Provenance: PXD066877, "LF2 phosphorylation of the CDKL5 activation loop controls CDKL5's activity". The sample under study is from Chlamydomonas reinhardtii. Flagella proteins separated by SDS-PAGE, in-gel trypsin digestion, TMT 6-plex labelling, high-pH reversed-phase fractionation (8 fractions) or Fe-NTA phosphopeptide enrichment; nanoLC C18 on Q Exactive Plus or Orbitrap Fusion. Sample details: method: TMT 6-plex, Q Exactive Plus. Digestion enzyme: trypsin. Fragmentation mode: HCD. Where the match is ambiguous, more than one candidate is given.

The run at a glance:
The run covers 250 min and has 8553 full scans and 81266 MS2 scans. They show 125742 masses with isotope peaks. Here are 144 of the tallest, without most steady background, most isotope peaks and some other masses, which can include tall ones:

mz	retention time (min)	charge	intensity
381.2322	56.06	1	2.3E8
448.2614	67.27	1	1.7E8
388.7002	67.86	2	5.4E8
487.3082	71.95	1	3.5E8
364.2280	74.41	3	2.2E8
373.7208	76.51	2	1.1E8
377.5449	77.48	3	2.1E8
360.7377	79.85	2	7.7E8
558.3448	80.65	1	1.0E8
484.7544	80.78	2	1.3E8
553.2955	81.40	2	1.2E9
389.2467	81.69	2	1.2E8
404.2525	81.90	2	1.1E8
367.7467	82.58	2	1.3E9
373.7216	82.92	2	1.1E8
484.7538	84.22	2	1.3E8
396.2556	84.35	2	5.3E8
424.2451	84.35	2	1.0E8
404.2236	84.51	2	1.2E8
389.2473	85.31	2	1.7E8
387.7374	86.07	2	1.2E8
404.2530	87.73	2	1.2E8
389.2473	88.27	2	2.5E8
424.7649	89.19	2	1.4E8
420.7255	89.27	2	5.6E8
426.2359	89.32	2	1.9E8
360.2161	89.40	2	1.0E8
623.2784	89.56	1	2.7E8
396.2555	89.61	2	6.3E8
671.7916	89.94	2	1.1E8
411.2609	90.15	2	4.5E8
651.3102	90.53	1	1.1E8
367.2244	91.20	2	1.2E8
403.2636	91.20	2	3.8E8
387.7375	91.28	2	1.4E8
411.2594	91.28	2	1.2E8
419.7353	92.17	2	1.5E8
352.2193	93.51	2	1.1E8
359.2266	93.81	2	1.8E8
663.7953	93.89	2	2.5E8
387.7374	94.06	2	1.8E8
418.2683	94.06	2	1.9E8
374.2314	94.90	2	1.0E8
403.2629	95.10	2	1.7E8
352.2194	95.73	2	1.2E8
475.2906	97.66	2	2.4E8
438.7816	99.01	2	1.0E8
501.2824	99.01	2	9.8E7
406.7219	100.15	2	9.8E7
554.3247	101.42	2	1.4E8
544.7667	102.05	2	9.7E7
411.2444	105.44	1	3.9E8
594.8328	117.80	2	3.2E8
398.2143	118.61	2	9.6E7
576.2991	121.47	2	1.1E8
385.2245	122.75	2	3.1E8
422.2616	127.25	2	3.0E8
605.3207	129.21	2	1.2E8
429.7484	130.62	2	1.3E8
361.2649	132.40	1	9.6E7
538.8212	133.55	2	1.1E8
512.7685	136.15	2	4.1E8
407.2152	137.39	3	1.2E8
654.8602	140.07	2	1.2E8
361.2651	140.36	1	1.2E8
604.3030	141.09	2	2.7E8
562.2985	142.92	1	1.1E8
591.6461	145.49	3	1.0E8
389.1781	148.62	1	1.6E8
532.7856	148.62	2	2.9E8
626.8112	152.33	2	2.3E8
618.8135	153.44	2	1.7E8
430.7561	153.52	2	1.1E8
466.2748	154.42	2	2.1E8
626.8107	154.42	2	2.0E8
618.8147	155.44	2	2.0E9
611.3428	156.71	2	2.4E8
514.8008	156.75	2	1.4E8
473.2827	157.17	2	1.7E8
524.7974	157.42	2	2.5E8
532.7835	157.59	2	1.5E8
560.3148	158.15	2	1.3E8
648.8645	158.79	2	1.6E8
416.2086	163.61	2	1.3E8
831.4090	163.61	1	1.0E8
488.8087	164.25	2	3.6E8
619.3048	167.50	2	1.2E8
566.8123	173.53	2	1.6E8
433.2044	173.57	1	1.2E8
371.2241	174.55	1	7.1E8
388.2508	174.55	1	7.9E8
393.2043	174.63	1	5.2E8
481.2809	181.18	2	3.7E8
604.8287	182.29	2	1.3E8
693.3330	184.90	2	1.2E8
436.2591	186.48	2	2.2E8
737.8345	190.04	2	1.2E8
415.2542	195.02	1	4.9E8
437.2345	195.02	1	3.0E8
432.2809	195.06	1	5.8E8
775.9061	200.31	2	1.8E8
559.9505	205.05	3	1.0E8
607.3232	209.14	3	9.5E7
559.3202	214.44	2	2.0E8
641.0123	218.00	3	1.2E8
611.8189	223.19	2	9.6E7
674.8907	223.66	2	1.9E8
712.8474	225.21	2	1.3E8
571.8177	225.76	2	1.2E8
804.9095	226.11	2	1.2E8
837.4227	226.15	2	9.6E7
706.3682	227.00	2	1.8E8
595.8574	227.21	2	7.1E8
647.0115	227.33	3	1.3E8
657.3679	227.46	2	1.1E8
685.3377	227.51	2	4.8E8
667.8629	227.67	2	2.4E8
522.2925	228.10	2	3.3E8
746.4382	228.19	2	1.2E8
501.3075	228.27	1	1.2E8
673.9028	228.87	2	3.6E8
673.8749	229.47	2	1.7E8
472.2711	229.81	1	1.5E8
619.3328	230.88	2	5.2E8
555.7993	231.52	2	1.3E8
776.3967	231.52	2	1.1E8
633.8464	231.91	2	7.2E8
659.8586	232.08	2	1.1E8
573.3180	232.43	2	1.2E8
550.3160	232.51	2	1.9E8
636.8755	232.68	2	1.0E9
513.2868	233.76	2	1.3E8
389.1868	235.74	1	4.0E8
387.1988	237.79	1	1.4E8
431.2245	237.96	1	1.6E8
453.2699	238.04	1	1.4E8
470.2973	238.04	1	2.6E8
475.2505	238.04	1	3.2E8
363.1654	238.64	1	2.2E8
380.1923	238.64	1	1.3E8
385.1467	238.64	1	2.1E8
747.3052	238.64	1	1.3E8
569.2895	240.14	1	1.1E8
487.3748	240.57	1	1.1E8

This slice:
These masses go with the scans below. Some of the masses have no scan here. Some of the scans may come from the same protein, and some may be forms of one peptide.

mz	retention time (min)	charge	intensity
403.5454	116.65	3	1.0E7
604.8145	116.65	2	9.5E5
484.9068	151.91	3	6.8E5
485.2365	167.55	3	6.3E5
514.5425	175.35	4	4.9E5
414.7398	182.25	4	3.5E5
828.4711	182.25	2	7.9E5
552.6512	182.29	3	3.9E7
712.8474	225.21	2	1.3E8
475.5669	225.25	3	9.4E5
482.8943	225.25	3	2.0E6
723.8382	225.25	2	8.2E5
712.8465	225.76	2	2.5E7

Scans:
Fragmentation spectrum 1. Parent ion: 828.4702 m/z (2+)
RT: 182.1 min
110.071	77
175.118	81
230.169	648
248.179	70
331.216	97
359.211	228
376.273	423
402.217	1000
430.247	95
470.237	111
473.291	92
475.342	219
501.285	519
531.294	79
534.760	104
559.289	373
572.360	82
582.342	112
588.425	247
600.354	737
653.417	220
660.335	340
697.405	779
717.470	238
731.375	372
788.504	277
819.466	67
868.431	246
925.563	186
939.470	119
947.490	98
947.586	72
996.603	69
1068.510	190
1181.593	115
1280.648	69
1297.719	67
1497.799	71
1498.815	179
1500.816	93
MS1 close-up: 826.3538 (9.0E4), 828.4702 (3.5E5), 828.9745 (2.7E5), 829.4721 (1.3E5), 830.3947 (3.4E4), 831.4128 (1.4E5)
Peptide candidates: {"(tmt)-EAETAHAELVK(tmt)": "99%"}
Labelled peaks:
110.071	77 (Imm-H)
175.118	81 (unassigned)
230.169	648 (tag ion)
248.179	70 (unassigned)
331.216	97 (a(1)+)
359.211	228 (b(1)+)
376.273	423 (y(1)+)
402.217	1000 (unassigned)
430.247	95 (b(2)+)
470.237	111 (b(7)++)
473.291	92 (unassigned)
475.342	219 (y(2)+)
501.285	519 (unassigned)
531.294	79 (a(3)+)
534.760	104 (b(8)++)
559.289	373 (b(3)+)
572.360	82 (unassigned)
582.342	112 (unassigned)
588.425	247 (y(3)+)
600.354	737 (unassigned)
653.417	220 (unassigned)
660.335	340 (b(4)+)
697.405	779 (unassigned)
717.470	238 (y(4)+)
731.375	372 (b(5)+)
788.504	277 (y(5)+)
819.466	67 (precursor-H2O++)
868.431	246 (b(6)+)
925.563	186 (y(6)+)
939.470	119 (b(7)+)
947.490	98 (unassigned)
947.586	72 (unassigned)
996.603	69 (y(7)+)
1068.510	190 (b(8)+)
1181.593	115 (b(9)+)
1280.648	69 (unassigned)
1297.719	67 (y(10)+)
1497.799	71 (unassigned)
1498.815	179 (unassigned)
1500.816	93 (unassigned)

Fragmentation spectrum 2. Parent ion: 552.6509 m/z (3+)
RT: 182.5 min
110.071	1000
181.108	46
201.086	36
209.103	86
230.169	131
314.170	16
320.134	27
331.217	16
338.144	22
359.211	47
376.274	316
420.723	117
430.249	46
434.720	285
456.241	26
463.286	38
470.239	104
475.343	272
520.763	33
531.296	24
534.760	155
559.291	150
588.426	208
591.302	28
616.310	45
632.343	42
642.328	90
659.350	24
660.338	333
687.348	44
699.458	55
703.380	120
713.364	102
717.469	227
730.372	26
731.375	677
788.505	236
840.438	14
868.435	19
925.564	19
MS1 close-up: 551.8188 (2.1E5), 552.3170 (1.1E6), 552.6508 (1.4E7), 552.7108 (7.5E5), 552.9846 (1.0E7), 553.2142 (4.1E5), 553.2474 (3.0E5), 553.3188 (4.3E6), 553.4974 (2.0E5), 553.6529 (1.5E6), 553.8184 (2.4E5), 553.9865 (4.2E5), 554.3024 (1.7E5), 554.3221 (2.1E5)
Same neutral mass as scan 1, at another charge and at about the same time. Recurring here: that scan's b(7)++, b(8)++, y(1)+, y(2)+, y(3)+, y(4)+, y(5)+ and y(6)+.
Peptide candidates: {"(tmt)-EAETAHAELVK(tmt)": "99%"}
Labelled peaks:
110.071	1000 (Imm-H)
181.108	46 (int AH-CO)
201.086	36 (int AE)
209.103	86 (int AH)
230.169	131 (tag ion)
314.170	16 (int AEL)
320.134	27 (int HAE-H2O)
331.217	16 (a(1)+)
338.144	22 (int HAE)
359.211	47 (b(1)+)
376.274	316 (y(1)+)
420.723	117 (unassigned)
430.249	46 (b(2)+)
434.720	285 (b(6)++)
456.241	26 (unassigned)
463.286	38 (y(6)++)
470.239	104 (b(7)++)
475.343	272 (y(2)+)
520.763	33 (unassigned)
531.296	24 (a(3)+)
534.760	155 (b(8)++)
559.291	150 (b(3)+)
588.426	208 (y(3)+)
591.302	28 (b(9)++)
616.310	45 (unassigned)
632.343	42 (a(4)+)
642.328	90 (b(4)-H2O+)
659.350	24 (unassigned)
660.338	333 (b(4)+)
687.348	44 (unassigned)
699.458	55 (y(4)-H2O+)
703.380	120 (a(5)+)
713.364	102 (b(5)-H2O+)
717.469	227 (y(4)+)
730.372	26 (unassigned)
731.375	677 (b(5)+)
788.505	236 (y(5)+)
840.438	14 (a(6)+)
868.435	19 (b(6)+)
925.564	19 (y(6)+)

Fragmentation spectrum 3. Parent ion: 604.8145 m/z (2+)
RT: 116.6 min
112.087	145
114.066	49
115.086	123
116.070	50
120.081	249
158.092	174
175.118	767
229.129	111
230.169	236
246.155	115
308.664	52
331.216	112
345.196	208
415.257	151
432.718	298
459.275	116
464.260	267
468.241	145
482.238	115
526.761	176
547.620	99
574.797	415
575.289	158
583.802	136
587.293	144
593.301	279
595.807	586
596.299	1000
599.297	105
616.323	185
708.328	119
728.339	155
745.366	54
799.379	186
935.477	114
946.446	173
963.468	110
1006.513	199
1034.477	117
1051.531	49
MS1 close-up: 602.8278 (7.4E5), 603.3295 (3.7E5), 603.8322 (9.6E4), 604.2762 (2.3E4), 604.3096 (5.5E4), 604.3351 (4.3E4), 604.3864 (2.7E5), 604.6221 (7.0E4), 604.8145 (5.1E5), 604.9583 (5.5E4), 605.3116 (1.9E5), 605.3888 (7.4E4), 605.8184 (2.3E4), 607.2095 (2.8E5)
Peptide candidates: {"(tmt)-DRDEAFAR": "99%"}
Labelled peaks:
112.087	145 (Imm-R-NH3)
114.066	49 (unassigned)
115.086	123 (unassigned)
116.070	50 (unassigned)
120.081	249 (Imm-F)
158.092	174 (y(1)-NH3+)
175.118	767 (y(1)+)
229.129	111 (y(2)-NH3+)
230.169	236 (tag ion)
246.155	115 (y(2)+)
308.664	52 (unassigned)
331.216	112 (unassigned)
345.196	208 (b(1)+)
415.257	151 (unassigned)
432.718	298 (y(7)++)
459.275	116 (unassigned)
464.260	267 (y(4)+)
468.241	145 (unassigned)
482.238	115 (b(6)++)
526.761	176 (unassigned)
547.620	99 (unassigned)
574.797	415 (unassigned)
575.289	158 (y(5)-H2O+)
583.802	136 (unassigned)
587.293	144 (unassigned)
593.301	279 (y(5)+)
595.807	586 (precursor-H2O++)
596.299	1000 (precursor-NH3++)
599.297	105 (b(3)-NH3+)
616.323	185 (b(3)+)
708.328	119 (y(6)+)
728.339	155 (b(4)-NH3+)
745.366	54 (b(4)+)
799.379	186 (b(5)-NH3+)
935.477	114 (a(6)+)
946.446	173 (b(6)-NH3+)
963.468	110 (b(6)+)
1006.513	199 (unassigned)
1034.477	117 (unassigned)
1051.531	49 (unassigned)

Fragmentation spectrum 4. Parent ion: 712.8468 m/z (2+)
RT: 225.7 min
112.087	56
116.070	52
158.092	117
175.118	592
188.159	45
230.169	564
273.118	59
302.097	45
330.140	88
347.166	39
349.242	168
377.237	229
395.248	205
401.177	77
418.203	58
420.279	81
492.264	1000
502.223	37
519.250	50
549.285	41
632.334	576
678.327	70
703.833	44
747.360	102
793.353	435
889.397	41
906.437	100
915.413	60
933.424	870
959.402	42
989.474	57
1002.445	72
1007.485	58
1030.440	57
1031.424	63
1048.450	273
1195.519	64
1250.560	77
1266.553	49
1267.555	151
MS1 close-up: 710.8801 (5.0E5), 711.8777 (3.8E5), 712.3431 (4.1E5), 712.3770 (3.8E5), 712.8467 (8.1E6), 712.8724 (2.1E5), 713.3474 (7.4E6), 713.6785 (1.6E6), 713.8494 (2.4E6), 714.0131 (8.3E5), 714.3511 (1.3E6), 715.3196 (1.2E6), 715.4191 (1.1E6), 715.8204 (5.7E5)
Peptide candidates: {"(tmt)-FDGEDLTAGDR": "99%"}
Labelled peaks:
112.087	56 (Imm-R-NH3)
116.070	52 (unassigned)
158.092	117 (y(1)-NH3+)
175.118	592 (y(1)+)
188.159	45 (unassigned)
230.169	564 (tag ion)
273.118	59 (y(2)-NH3+)
302.097	45 (int DGE)
330.140	88 (y(3)-NH3+)
347.166	39 (y(3)+)
349.242	168 (a(1)+)
377.237	229 (b(1)+)
395.248	205 (unassigned)
401.177	77 (y(4)-NH3+)
418.203	58 (y(4)+)
420.279	81 (unassigned)
492.264	1000 (b(2)+)
502.223	37 (y(5)-NH3+)
519.250	50 (y(5)+)
549.285	41 (b(3)+)
632.334	576 (y(6)+)
678.327	70 (b(4)+)
703.833	44 (precursor-H2O++)
747.360	102 (y(7)+)
793.353	435 (b(5)+)
889.397	41 (unassigned)
906.437	100 (b(6)+)
915.413	60 (y(9)-H2O+)
933.424	870 (y(9)+)
959.402	42 (unassigned)
989.474	57 (b(7)-H2O+)
1002.445	72 (unassigned)
1007.485	58 (b(7)+)
1030.440	57 (y(10)-H2O+)
1031.424	63 (y(10)-NH3+)
1048.450	273 (y(10)+)
1195.519	64 (unassigned)
1250.560	77 (b(10)+)
1266.553	49 (unassigned)
1267.555	151 (unassigned)

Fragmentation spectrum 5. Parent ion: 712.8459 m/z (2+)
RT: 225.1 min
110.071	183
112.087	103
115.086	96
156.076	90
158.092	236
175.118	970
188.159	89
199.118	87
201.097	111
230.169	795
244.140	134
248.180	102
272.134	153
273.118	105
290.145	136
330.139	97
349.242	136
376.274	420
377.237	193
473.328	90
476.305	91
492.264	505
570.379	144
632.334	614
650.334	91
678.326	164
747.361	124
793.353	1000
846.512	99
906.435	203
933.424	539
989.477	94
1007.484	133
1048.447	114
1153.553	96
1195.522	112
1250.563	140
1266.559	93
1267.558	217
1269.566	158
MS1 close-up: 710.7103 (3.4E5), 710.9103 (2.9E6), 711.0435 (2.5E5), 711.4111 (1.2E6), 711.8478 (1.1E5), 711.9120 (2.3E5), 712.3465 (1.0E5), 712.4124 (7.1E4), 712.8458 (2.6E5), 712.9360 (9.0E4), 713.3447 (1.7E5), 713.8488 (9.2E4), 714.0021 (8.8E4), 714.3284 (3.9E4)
Same precursor as scan 4. Recurring here: that scan's b(6)+, b(7)+, b(10)+, y(1)+, y(6)+, y(7)+, y(9)+ and y(10)+.
Peptide candidates: {"(tmt)-FDGEDLTAGDR": "99%"}
Labelled peaks:
110.071	183 (unassigned)
112.087	103 (Imm-R-NH3)
115.086	96 (unassigned)
156.076	90 (unassigned)
158.092	236 (y(1)-NH3+)
175.118	970 (y(1)+)
188.159	89 (unassigned)
199.118	87 (unassigned)
201.097	111 (unassigned)
230.169	795 (tag ion)
244.140	134 (unassigned)
248.180	102 (unassigned)
272.134	153 (y(2)-H2O+)
273.118	105 (y(2)-NH3+)
290.145	136 (y(2)+)
330.139	97 (y(3)-NH3+)
349.242	136 (a(1)+)
376.274	420 (unassigned)
377.237	193 (b(1)+)
473.328	90 (unassigned)
476.305	91 (unassigned)
492.264	505 (b(2)+)
570.379	144 (unassigned)
632.334	614 (y(6)+)
650.334	91 (a(4)+)
678.326	164 (b(4)+)
747.361	124 (y(7)+)
793.353	1000 (b(5)+)
846.512	99 (unassigned)
906.435	203 (b(6)+)
933.424	539 (y(9)+)
989.477	94 (b(7)-H2O+)
1007.484	133 (b(7)+)
1048.447	114 (y(10)+)
1153.553	96 (unassigned)
1195.522	112 (unassigned)
1250.563	140 (b(10)+)
1266.559	93 (unassigned)
1267.558	217 (unassigned)
1269.566	158 (unassigned)

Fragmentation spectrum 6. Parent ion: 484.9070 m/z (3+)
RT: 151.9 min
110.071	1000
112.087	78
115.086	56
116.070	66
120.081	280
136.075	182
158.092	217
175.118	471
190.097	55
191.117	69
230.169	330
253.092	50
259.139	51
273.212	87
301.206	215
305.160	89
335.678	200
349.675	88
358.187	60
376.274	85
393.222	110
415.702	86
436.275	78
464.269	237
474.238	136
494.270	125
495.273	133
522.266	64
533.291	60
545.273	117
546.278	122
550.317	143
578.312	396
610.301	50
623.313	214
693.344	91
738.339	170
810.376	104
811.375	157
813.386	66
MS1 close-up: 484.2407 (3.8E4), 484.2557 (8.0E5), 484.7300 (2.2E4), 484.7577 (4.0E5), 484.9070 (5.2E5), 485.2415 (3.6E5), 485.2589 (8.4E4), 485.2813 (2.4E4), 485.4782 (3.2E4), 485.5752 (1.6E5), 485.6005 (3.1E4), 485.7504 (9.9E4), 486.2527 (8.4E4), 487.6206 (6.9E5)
Peptide candidates: {"(tmt)-AYNHDTEAFR": "99%"}
Labelled peaks:
110.071	1000 (Imm-H)
112.087	78 (Imm-R-NH3)
115.086	56 (unassigned)
116.070	66 (unassigned)
120.081	280 (Imm-F)
136.075	182 (Imm-Y)
158.092	217 (y(1)-NH3+)
175.118	471 (y(1)+)
190.097	55 (unassigned)
191.117	69 (unassigned)
230.169	330 (tag ion)
253.092	50 (int HD)
259.139	51 (unassigned)
273.212	87 (a(1)+)
301.206	215 (b(1)+)
305.160	89 (y(2)-NH3+)
335.678	200 (unassigned)
349.675	88 (b(4)-NH3++)
358.187	60 (b(4)++)
376.274	85 (unassigned)
393.222	110 (y(3)+)
415.702	86 (b(5)++)
436.275	78 (a(2)+)
464.269	237 (b(2)+)
474.238	136 (unassigned)
494.270	125 (unassigned)
495.273	133 (unassigned)
522.266	64 (y(4)+)
533.291	60 (unassigned)
545.273	117 (unassigned)
546.278	122 (unassigned)
550.317	143 (a(3)+)
578.312	396 (b(3)+)
610.301	50 (unassigned)
623.313	214 (y(5)+)
693.344	91 (unassigned)
738.339	170 (y(6)+)
810.376	104 (unassigned)
811.375	157 (unassigned)
813.386	66 (unassigned)

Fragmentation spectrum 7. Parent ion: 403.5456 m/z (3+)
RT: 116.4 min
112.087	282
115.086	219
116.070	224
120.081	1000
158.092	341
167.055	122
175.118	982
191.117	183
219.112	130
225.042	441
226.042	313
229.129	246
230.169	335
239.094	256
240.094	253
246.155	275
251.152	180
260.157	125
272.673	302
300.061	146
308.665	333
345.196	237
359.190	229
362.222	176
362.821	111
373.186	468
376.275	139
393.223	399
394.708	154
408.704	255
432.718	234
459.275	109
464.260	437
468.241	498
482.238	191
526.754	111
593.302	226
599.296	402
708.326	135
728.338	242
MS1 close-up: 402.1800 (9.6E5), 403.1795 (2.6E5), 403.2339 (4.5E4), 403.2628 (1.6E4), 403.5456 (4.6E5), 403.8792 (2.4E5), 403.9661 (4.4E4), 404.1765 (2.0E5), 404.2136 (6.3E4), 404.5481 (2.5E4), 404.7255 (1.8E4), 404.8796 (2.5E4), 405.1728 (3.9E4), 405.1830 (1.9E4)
Same neutral mass as scan 3, at another charge and at about the same time. Recurring here: that scan's b(1)+, b(6)++, y(1)+, y(2)+, y(4)+, y(5)+, y(6)+ and y(7)++.
Peptide candidates: {"(tmt)-DRDEAFAR": "99%"}
Labelled peaks:
112.087	282 (Imm-R-NH3)
115.086	219 (unassigned)
116.070	224 (unassigned)
120.081	1000 (Imm-F)
158.092	341 (y(1)-NH3+)
167.055	122 (unassigned)
175.118	982 (y(1)+)
191.117	183 (int AF-CO)
219.112	130 (int AF)
225.042	441 (unassigned)
226.042	313 (unassigned)
229.129	246 (y(2)-NH3+)
230.169	335 (tag ion)
239.094	256 (unassigned)
240.094	253 (unassigned)
246.155	275 (y(2)+)
251.152	180 (b(2)++)
260.157	125 (unassigned)
272.673	302 (unassigned)
300.061	146 (unassigned)
308.665	333 (b(3)++)
345.196	237 (b(1)+)
359.190	229 (unassigned)
362.222	176 (unassigned)
362.821	111 (unassigned)
373.186	468 (b(4)++)
376.275	139 (unassigned)
393.223	399 (y(3)+)
394.708	154 (unassigned)
408.704	255 (b(5)++)
432.718	234 (y(7)++)
459.275	109 (unassigned)
464.260	437 (y(4)+)
468.241	498 (unassigned)
482.238	191 (b(6)++)
526.754	111 (unassigned)
593.302	226 (y(5)+)
599.296	402 (b(3)-NH3+)
708.326	135 (y(6)+)
728.338	242 (b(4)-NH3+)

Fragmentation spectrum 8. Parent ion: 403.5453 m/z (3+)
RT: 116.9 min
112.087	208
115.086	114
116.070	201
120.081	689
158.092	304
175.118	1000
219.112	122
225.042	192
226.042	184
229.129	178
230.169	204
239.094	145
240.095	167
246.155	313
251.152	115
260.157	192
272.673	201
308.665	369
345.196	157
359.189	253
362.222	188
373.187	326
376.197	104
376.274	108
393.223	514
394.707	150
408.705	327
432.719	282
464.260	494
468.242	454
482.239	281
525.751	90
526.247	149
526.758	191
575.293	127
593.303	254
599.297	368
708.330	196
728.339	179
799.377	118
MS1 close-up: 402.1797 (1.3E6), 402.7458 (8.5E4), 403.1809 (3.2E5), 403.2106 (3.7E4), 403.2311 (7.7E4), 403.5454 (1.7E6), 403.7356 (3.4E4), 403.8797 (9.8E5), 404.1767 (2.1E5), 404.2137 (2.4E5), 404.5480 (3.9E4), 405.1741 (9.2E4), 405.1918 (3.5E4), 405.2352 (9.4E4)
Same neutral mass as scan 3, at another charge and at about the same time. Shared peaks include scan 3's b(1)+, b(6)++, y(1)+, y(2)+, y(4)+, y(5)+, y(6)+ and y(7)++.
Peptide candidates: {"(tmt)-DRDEAFAR": "99%"}
Labelled peaks:
112.087	208 (Imm-R-NH3)
115.086	114 (unassigned)
116.070	201 (unassigned)
120.081	689 (Imm-F)
158.092	304 (y(1)-NH3+)
175.118	1000 (y(1)+)
219.112	122 (int AF)
225.042	192 (unassigned)
226.042	184 (unassigned)
229.129	178 (y(2)-NH3+)
230.169	204 (tag ion)
239.094	145 (unassigned)
240.095	167 (unassigned)
246.155	313 (y(2)+)
251.152	115 (b(2)++)
260.157	192 (unassigned)
272.673	201 (unassigned)
308.665	369 (b(3)++)
345.196	157 (b(1)+)
359.189	253 (unassigned)
362.222	188 (unassigned)
373.187	326 (b(4)++)
376.197	104 (y(3)-NH3+)
376.274	108 (unassigned)
393.223	514 (y(3)+)
394.707	150 (unassigned)
408.705	327 (b(5)++)
432.719	282 (y(7)++)
464.260	494 (y(4)+)
468.242	454 (unassigned)
482.239	281 (b(6)++)
525.751	90 (unassigned)
526.247	149 (unassigned)
526.758	191 (unassigned)
575.293	127 (y(5)-H2O+)
593.303	254 (y(5)+)
599.297	368 (b(3)-NH3+)
708.330	196 (y(6)+)
728.339	179 (b(4)-NH3+)
799.377	118 (b(5)-NH3+)

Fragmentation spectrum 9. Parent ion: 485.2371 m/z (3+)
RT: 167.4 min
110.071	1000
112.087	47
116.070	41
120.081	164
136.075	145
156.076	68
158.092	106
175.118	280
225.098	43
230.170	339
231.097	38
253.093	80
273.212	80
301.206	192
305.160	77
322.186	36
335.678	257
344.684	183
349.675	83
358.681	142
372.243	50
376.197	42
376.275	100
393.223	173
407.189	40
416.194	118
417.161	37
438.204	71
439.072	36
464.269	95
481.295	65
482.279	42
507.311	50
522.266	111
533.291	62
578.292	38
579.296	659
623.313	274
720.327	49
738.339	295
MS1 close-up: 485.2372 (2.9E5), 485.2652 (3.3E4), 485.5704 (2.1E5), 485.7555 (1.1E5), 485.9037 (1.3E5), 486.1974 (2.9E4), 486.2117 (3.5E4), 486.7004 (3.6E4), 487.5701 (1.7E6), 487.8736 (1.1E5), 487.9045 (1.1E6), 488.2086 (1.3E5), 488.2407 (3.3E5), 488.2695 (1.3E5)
Relative to scan 6, this peptide measures about 0.99 Da heavier. Recurring here: scan 6's b(1)+, b(2)+, y(1)+, y(3)+, y(4)+, y(5)+ and y(6)+. Shifted by that mass, divided by the ion's charge: that scan's b(3)+ to 579.30, b(4)++ to 358.68, b(5)++ to 416.19.
Peptide candidates: {"(tmt)-AYN(deam)HDTEAFR": "99%"}
Labelled peaks:
110.071	1000 (Imm-H)
112.087	47 (Imm-R-NH3)
116.070	41 (unassigned)
120.081	164 (Imm-F)
136.075	145 (Imm-Y)
156.076	68 (unassigned)
158.092	106 (y(1)-NH3+)
175.118	280 (y(1)+)
225.098	43 (int N(deam)H-CO)
230.170	339 (tag ion)
231.097	38 (int TE)
253.093	80 (int N(deam)H)
273.212	80 (a(1)+)
301.206	192 (b(1)+)
305.160	77 (y(2)-NH3+)
322.186	36 (y(2)+)
335.678	257 (unassigned)
344.684	183 (unassigned)
349.675	83 (b(4)-H2O++)
358.681	142 (b(4)++)
372.243	50 (unassigned)
376.197	42 (y(3)-NH3+)
376.275	100 (unassigned)
393.223	173 (y(3)+)
407.189	40 (b(5)-H2O++)
416.194	118 (b(5)++)
417.161	37 (int DTEA)
438.204	71 (y(7)++)
439.072	36 (unassigned)
464.269	95 (b(2)+)
481.295	65 (unassigned)
482.279	42 (unassigned)
507.311	50 (unassigned)
522.266	111 (y(4)+)
533.291	62 (unassigned)
578.292	38 (unassigned)
579.296	659 (b(3)+)
623.313	274 (y(5)+)
720.327	49 (y(6)-H2O+)
738.339	295 (y(6)+)

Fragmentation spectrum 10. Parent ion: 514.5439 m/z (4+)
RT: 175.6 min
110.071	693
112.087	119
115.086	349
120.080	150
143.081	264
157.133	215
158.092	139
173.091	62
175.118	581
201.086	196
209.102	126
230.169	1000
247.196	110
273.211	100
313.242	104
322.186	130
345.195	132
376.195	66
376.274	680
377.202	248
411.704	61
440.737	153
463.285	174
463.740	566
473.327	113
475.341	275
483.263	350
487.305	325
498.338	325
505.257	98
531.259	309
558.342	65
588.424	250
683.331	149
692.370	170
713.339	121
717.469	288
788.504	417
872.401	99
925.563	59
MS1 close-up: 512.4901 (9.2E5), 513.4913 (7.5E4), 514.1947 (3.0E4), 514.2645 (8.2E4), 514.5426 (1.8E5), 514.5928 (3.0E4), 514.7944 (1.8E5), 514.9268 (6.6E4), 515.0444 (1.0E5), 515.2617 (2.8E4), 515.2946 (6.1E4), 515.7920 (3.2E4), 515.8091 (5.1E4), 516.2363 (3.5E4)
Against scan 2, the neutral mass is about 399.22 Da heavier. Shared peaks include scan 2's y(1)+, y(2)+, y(3)+, y(4)+, y(5)+, y(6)+ and y(6)++.
Peptide candidates: {"AAEK(tmt)EAETAHAELVK(tmt)": "99%"}
Labelled peaks:
110.071	693 (Imm-H)
112.087	119 (unassigned)
115.086	349 (a(2)+)
120.080	150 (unassigned)
143.081	264 (b(2)+)
157.133	215 (unassigned)
158.092	139 (unassigned)
173.091	62 (unassigned)
175.118	581 (unassigned)
201.086	196 (unassigned)
209.102	126 (unassigned)
230.169	1000 (tag ion)
247.196	110 (unassigned)
273.211	100 (unassigned)
313.242	104 (unassigned)
322.186	130 (unassigned)
345.195	132 (unassigned)
376.195	66 (unassigned)
376.274	680 (y(1)+)
377.202	248 (unassigned)
411.704	61 (unassigned)
440.737	153 (unassigned)
463.285	174 (y(6)++)
463.740	566 (unassigned)
473.327	113 (unassigned)
475.341	275 (y(2)+)
483.263	350 (unassigned)
487.305	325 (unassigned)
498.338	325 (unassigned)
505.257	98 (unassigned)
531.259	309 (unassigned)
558.342	65 (int AEK(tmt))
588.424	250 (y(3)+)
683.331	149 (unassigned)
692.370	170 (unassigned)
713.339	121 (unassigned)
717.469	288 (y(4)+)
788.504	417 (y(5)+)
872.401	99 (unassigned)
925.563	59 (y(6)+)

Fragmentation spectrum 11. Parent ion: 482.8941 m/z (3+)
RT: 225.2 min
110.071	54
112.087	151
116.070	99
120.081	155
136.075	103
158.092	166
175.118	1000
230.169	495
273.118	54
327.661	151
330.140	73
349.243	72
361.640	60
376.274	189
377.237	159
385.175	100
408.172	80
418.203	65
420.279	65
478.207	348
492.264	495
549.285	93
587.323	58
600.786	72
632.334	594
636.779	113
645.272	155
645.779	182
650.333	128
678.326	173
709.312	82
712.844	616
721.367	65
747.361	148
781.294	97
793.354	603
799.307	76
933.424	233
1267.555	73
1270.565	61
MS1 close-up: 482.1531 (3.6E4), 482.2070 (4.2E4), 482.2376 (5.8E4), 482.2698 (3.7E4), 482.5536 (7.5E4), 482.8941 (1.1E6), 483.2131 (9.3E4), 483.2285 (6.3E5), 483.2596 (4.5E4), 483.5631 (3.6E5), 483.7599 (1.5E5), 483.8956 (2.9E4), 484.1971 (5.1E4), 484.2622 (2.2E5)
Against scan 4, the neutral mass is about 21.98 Da heavier. Shared peaks include scan 4's b(1)+, b(2)+, b(3)+, b(4)+, y(1)+, y(4)+ and y(6)+.
Peptide candidates: {"(tmt)-FDGEDLTAGDR plus a sodium ion in place of a proton (+21.982 Da), site not determined": "90%"}
Labelled peaks:
110.071	54 (unassigned)
112.087	151 (Imm-R-NH3)
116.070	99 (unassigned)
120.081	155 (Imm-F)
136.075	103 (unassigned)
158.092	166 (y(1)-NH3+)
175.118	1000 (y(1)+)
230.169	495 (tag ion)
273.118	54 (y(2)-NH3+)
327.661	151 (unassigned)
330.140	73 (y(3)-NH3+)
349.243	72 (a(1)+)
361.640	60 (unassigned)
376.274	189 (unassigned)
377.237	159 (b(1)+)
385.175	100 (y(7)++)
408.172	80 (unassigned)
418.203	65 (y(4)+)
420.279	65 (unassigned)
478.207	348 (y(9)++)
492.264	495 (b(2)+)
549.285	93 (b(3)+)
587.323	58 (unassigned)
600.786	72 (unassigned)
632.334	594 (y(6)+)
636.779	113 (unassigned)
645.272	155 (unassigned)
645.779	182 (unassigned)
650.333	128 (a(4)+)
678.326	173 (b(4)+)
709.312	82 (unassigned)
712.844	616 (unassigned)
721.367	65 (unassigned)
747.361	148 (unassigned)
781.294	97 (unassigned)
793.354	603 (unassigned)
799.307	76 (unassigned)
933.424	233 (unassigned)
1267.555	73 (unassigned)
1270.565	61 (unassigned)

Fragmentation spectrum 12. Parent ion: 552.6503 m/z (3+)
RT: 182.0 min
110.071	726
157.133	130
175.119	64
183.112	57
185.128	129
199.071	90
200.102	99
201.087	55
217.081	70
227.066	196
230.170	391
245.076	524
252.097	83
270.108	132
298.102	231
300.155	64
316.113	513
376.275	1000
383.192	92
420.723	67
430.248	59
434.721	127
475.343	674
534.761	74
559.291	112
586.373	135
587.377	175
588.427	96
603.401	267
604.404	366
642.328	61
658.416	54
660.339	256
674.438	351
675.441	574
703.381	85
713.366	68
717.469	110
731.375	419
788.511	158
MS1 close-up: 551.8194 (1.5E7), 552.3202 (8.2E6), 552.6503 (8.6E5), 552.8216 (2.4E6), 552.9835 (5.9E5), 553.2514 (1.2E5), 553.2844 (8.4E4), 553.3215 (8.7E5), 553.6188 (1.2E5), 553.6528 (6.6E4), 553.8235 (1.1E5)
Same precursor as scan 2. Shared peaks include that scan's b(5)+, b(6)++, b(8)++, y(1)+, y(2)+, y(3)+, y(4)+ and y(5)+.
Peptide candidates: {"(tmt)-EAETAHAELVK(tmt)": "99%"}
Labelled peaks:
110.071	726 (Imm-H)
157.133	130 (unassigned)
175.119	64 (unassigned)
183.112	57 (unassigned)
185.128	129 (unassigned)
199.071	90 (unassigned)
200.102	99 (unassigned)
201.087	55 (int AE)
217.081	70 (unassigned)
227.066	196 (unassigned)
230.170	391 (tag ion)
245.076	524 (unassigned)
252.097	83 (unassigned)
270.108	132 (unassigned)
298.102	231 (unassigned)
300.155	64 (unassigned)
316.113	513 (unassigned)
376.275	1000 (y(1)+)
383.192	92 (unassigned)
420.723	67 (unassigned)
430.248	59 (b(2)+)
434.721	127 (b(6)++)
475.343	674 (y(2)+)
534.761	74 (b(8)++)
559.291	112 (b(3)+)
586.373	135 (unassigned)
587.377	175 (unassigned)
588.427	96 (y(3)+)
603.401	267 (unassigned)
604.404	366 (unassigned)
642.328	61 (b(4)-H2O+)
658.416	54 (unassigned)
660.339	256 (b(4)+)
674.438	351 (unassigned)
675.441	574 (unassigned)
703.381	85 (a(5)+)
713.366	68 (b(5)-H2O+)
717.469	110 (y(4)+)
731.375	419 (b(5)+)
788.511	158 (y(5)+)

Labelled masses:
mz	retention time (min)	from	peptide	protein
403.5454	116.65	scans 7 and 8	(tmt)-DRDEAFAR	RIB43a
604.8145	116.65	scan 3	(tmt)-DRDEAFAR	RIB43a
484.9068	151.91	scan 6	(tmt)-AYNHDTEAFR	RIB43a
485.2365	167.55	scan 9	(tmt)-AYN(deam)HDTEAFR	RIB43a
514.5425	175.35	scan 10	AAEK(tmt)EAETAHAELVK(tmt)	RIB43a
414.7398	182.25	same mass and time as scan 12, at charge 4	(tmt)-EAETAHAELVK(tmt)	RIB43a
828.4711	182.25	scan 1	(tmt)-EAETAHAELVK(tmt)	RIB43a
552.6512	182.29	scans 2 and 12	(tmt)-EAETAHAELVK(tmt)	RIB43a
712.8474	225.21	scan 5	(tmt)-FDGEDLTAGDR	RIB43a
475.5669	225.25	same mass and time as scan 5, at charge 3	(tmt)-FDGEDLTAGDR	RIB43a
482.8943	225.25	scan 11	(tmt)-FDGEDLTAGDR + a sodium ion in place of a proton (+21.982 Da) (site open)	RIB43a
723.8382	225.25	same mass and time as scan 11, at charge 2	(tmt)-FDGEDLTAGDR with a sodium ion in place of a proton (+21.982 Da) (unlocalised)	RIB43a
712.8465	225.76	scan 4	(tmt)-FDGEDLTAGDR	RIB43a

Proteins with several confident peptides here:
- Scans 1, 2, 3, 4, 5, 6, 7, 8, 9, 10, 11 and 12: 5 peptides of Flagellar protofilament ribbon protein (RIB43a, Q9M6B0). These scans cover residues 50-57, 79-88, 131-141 and 165-179 of its 367 residues.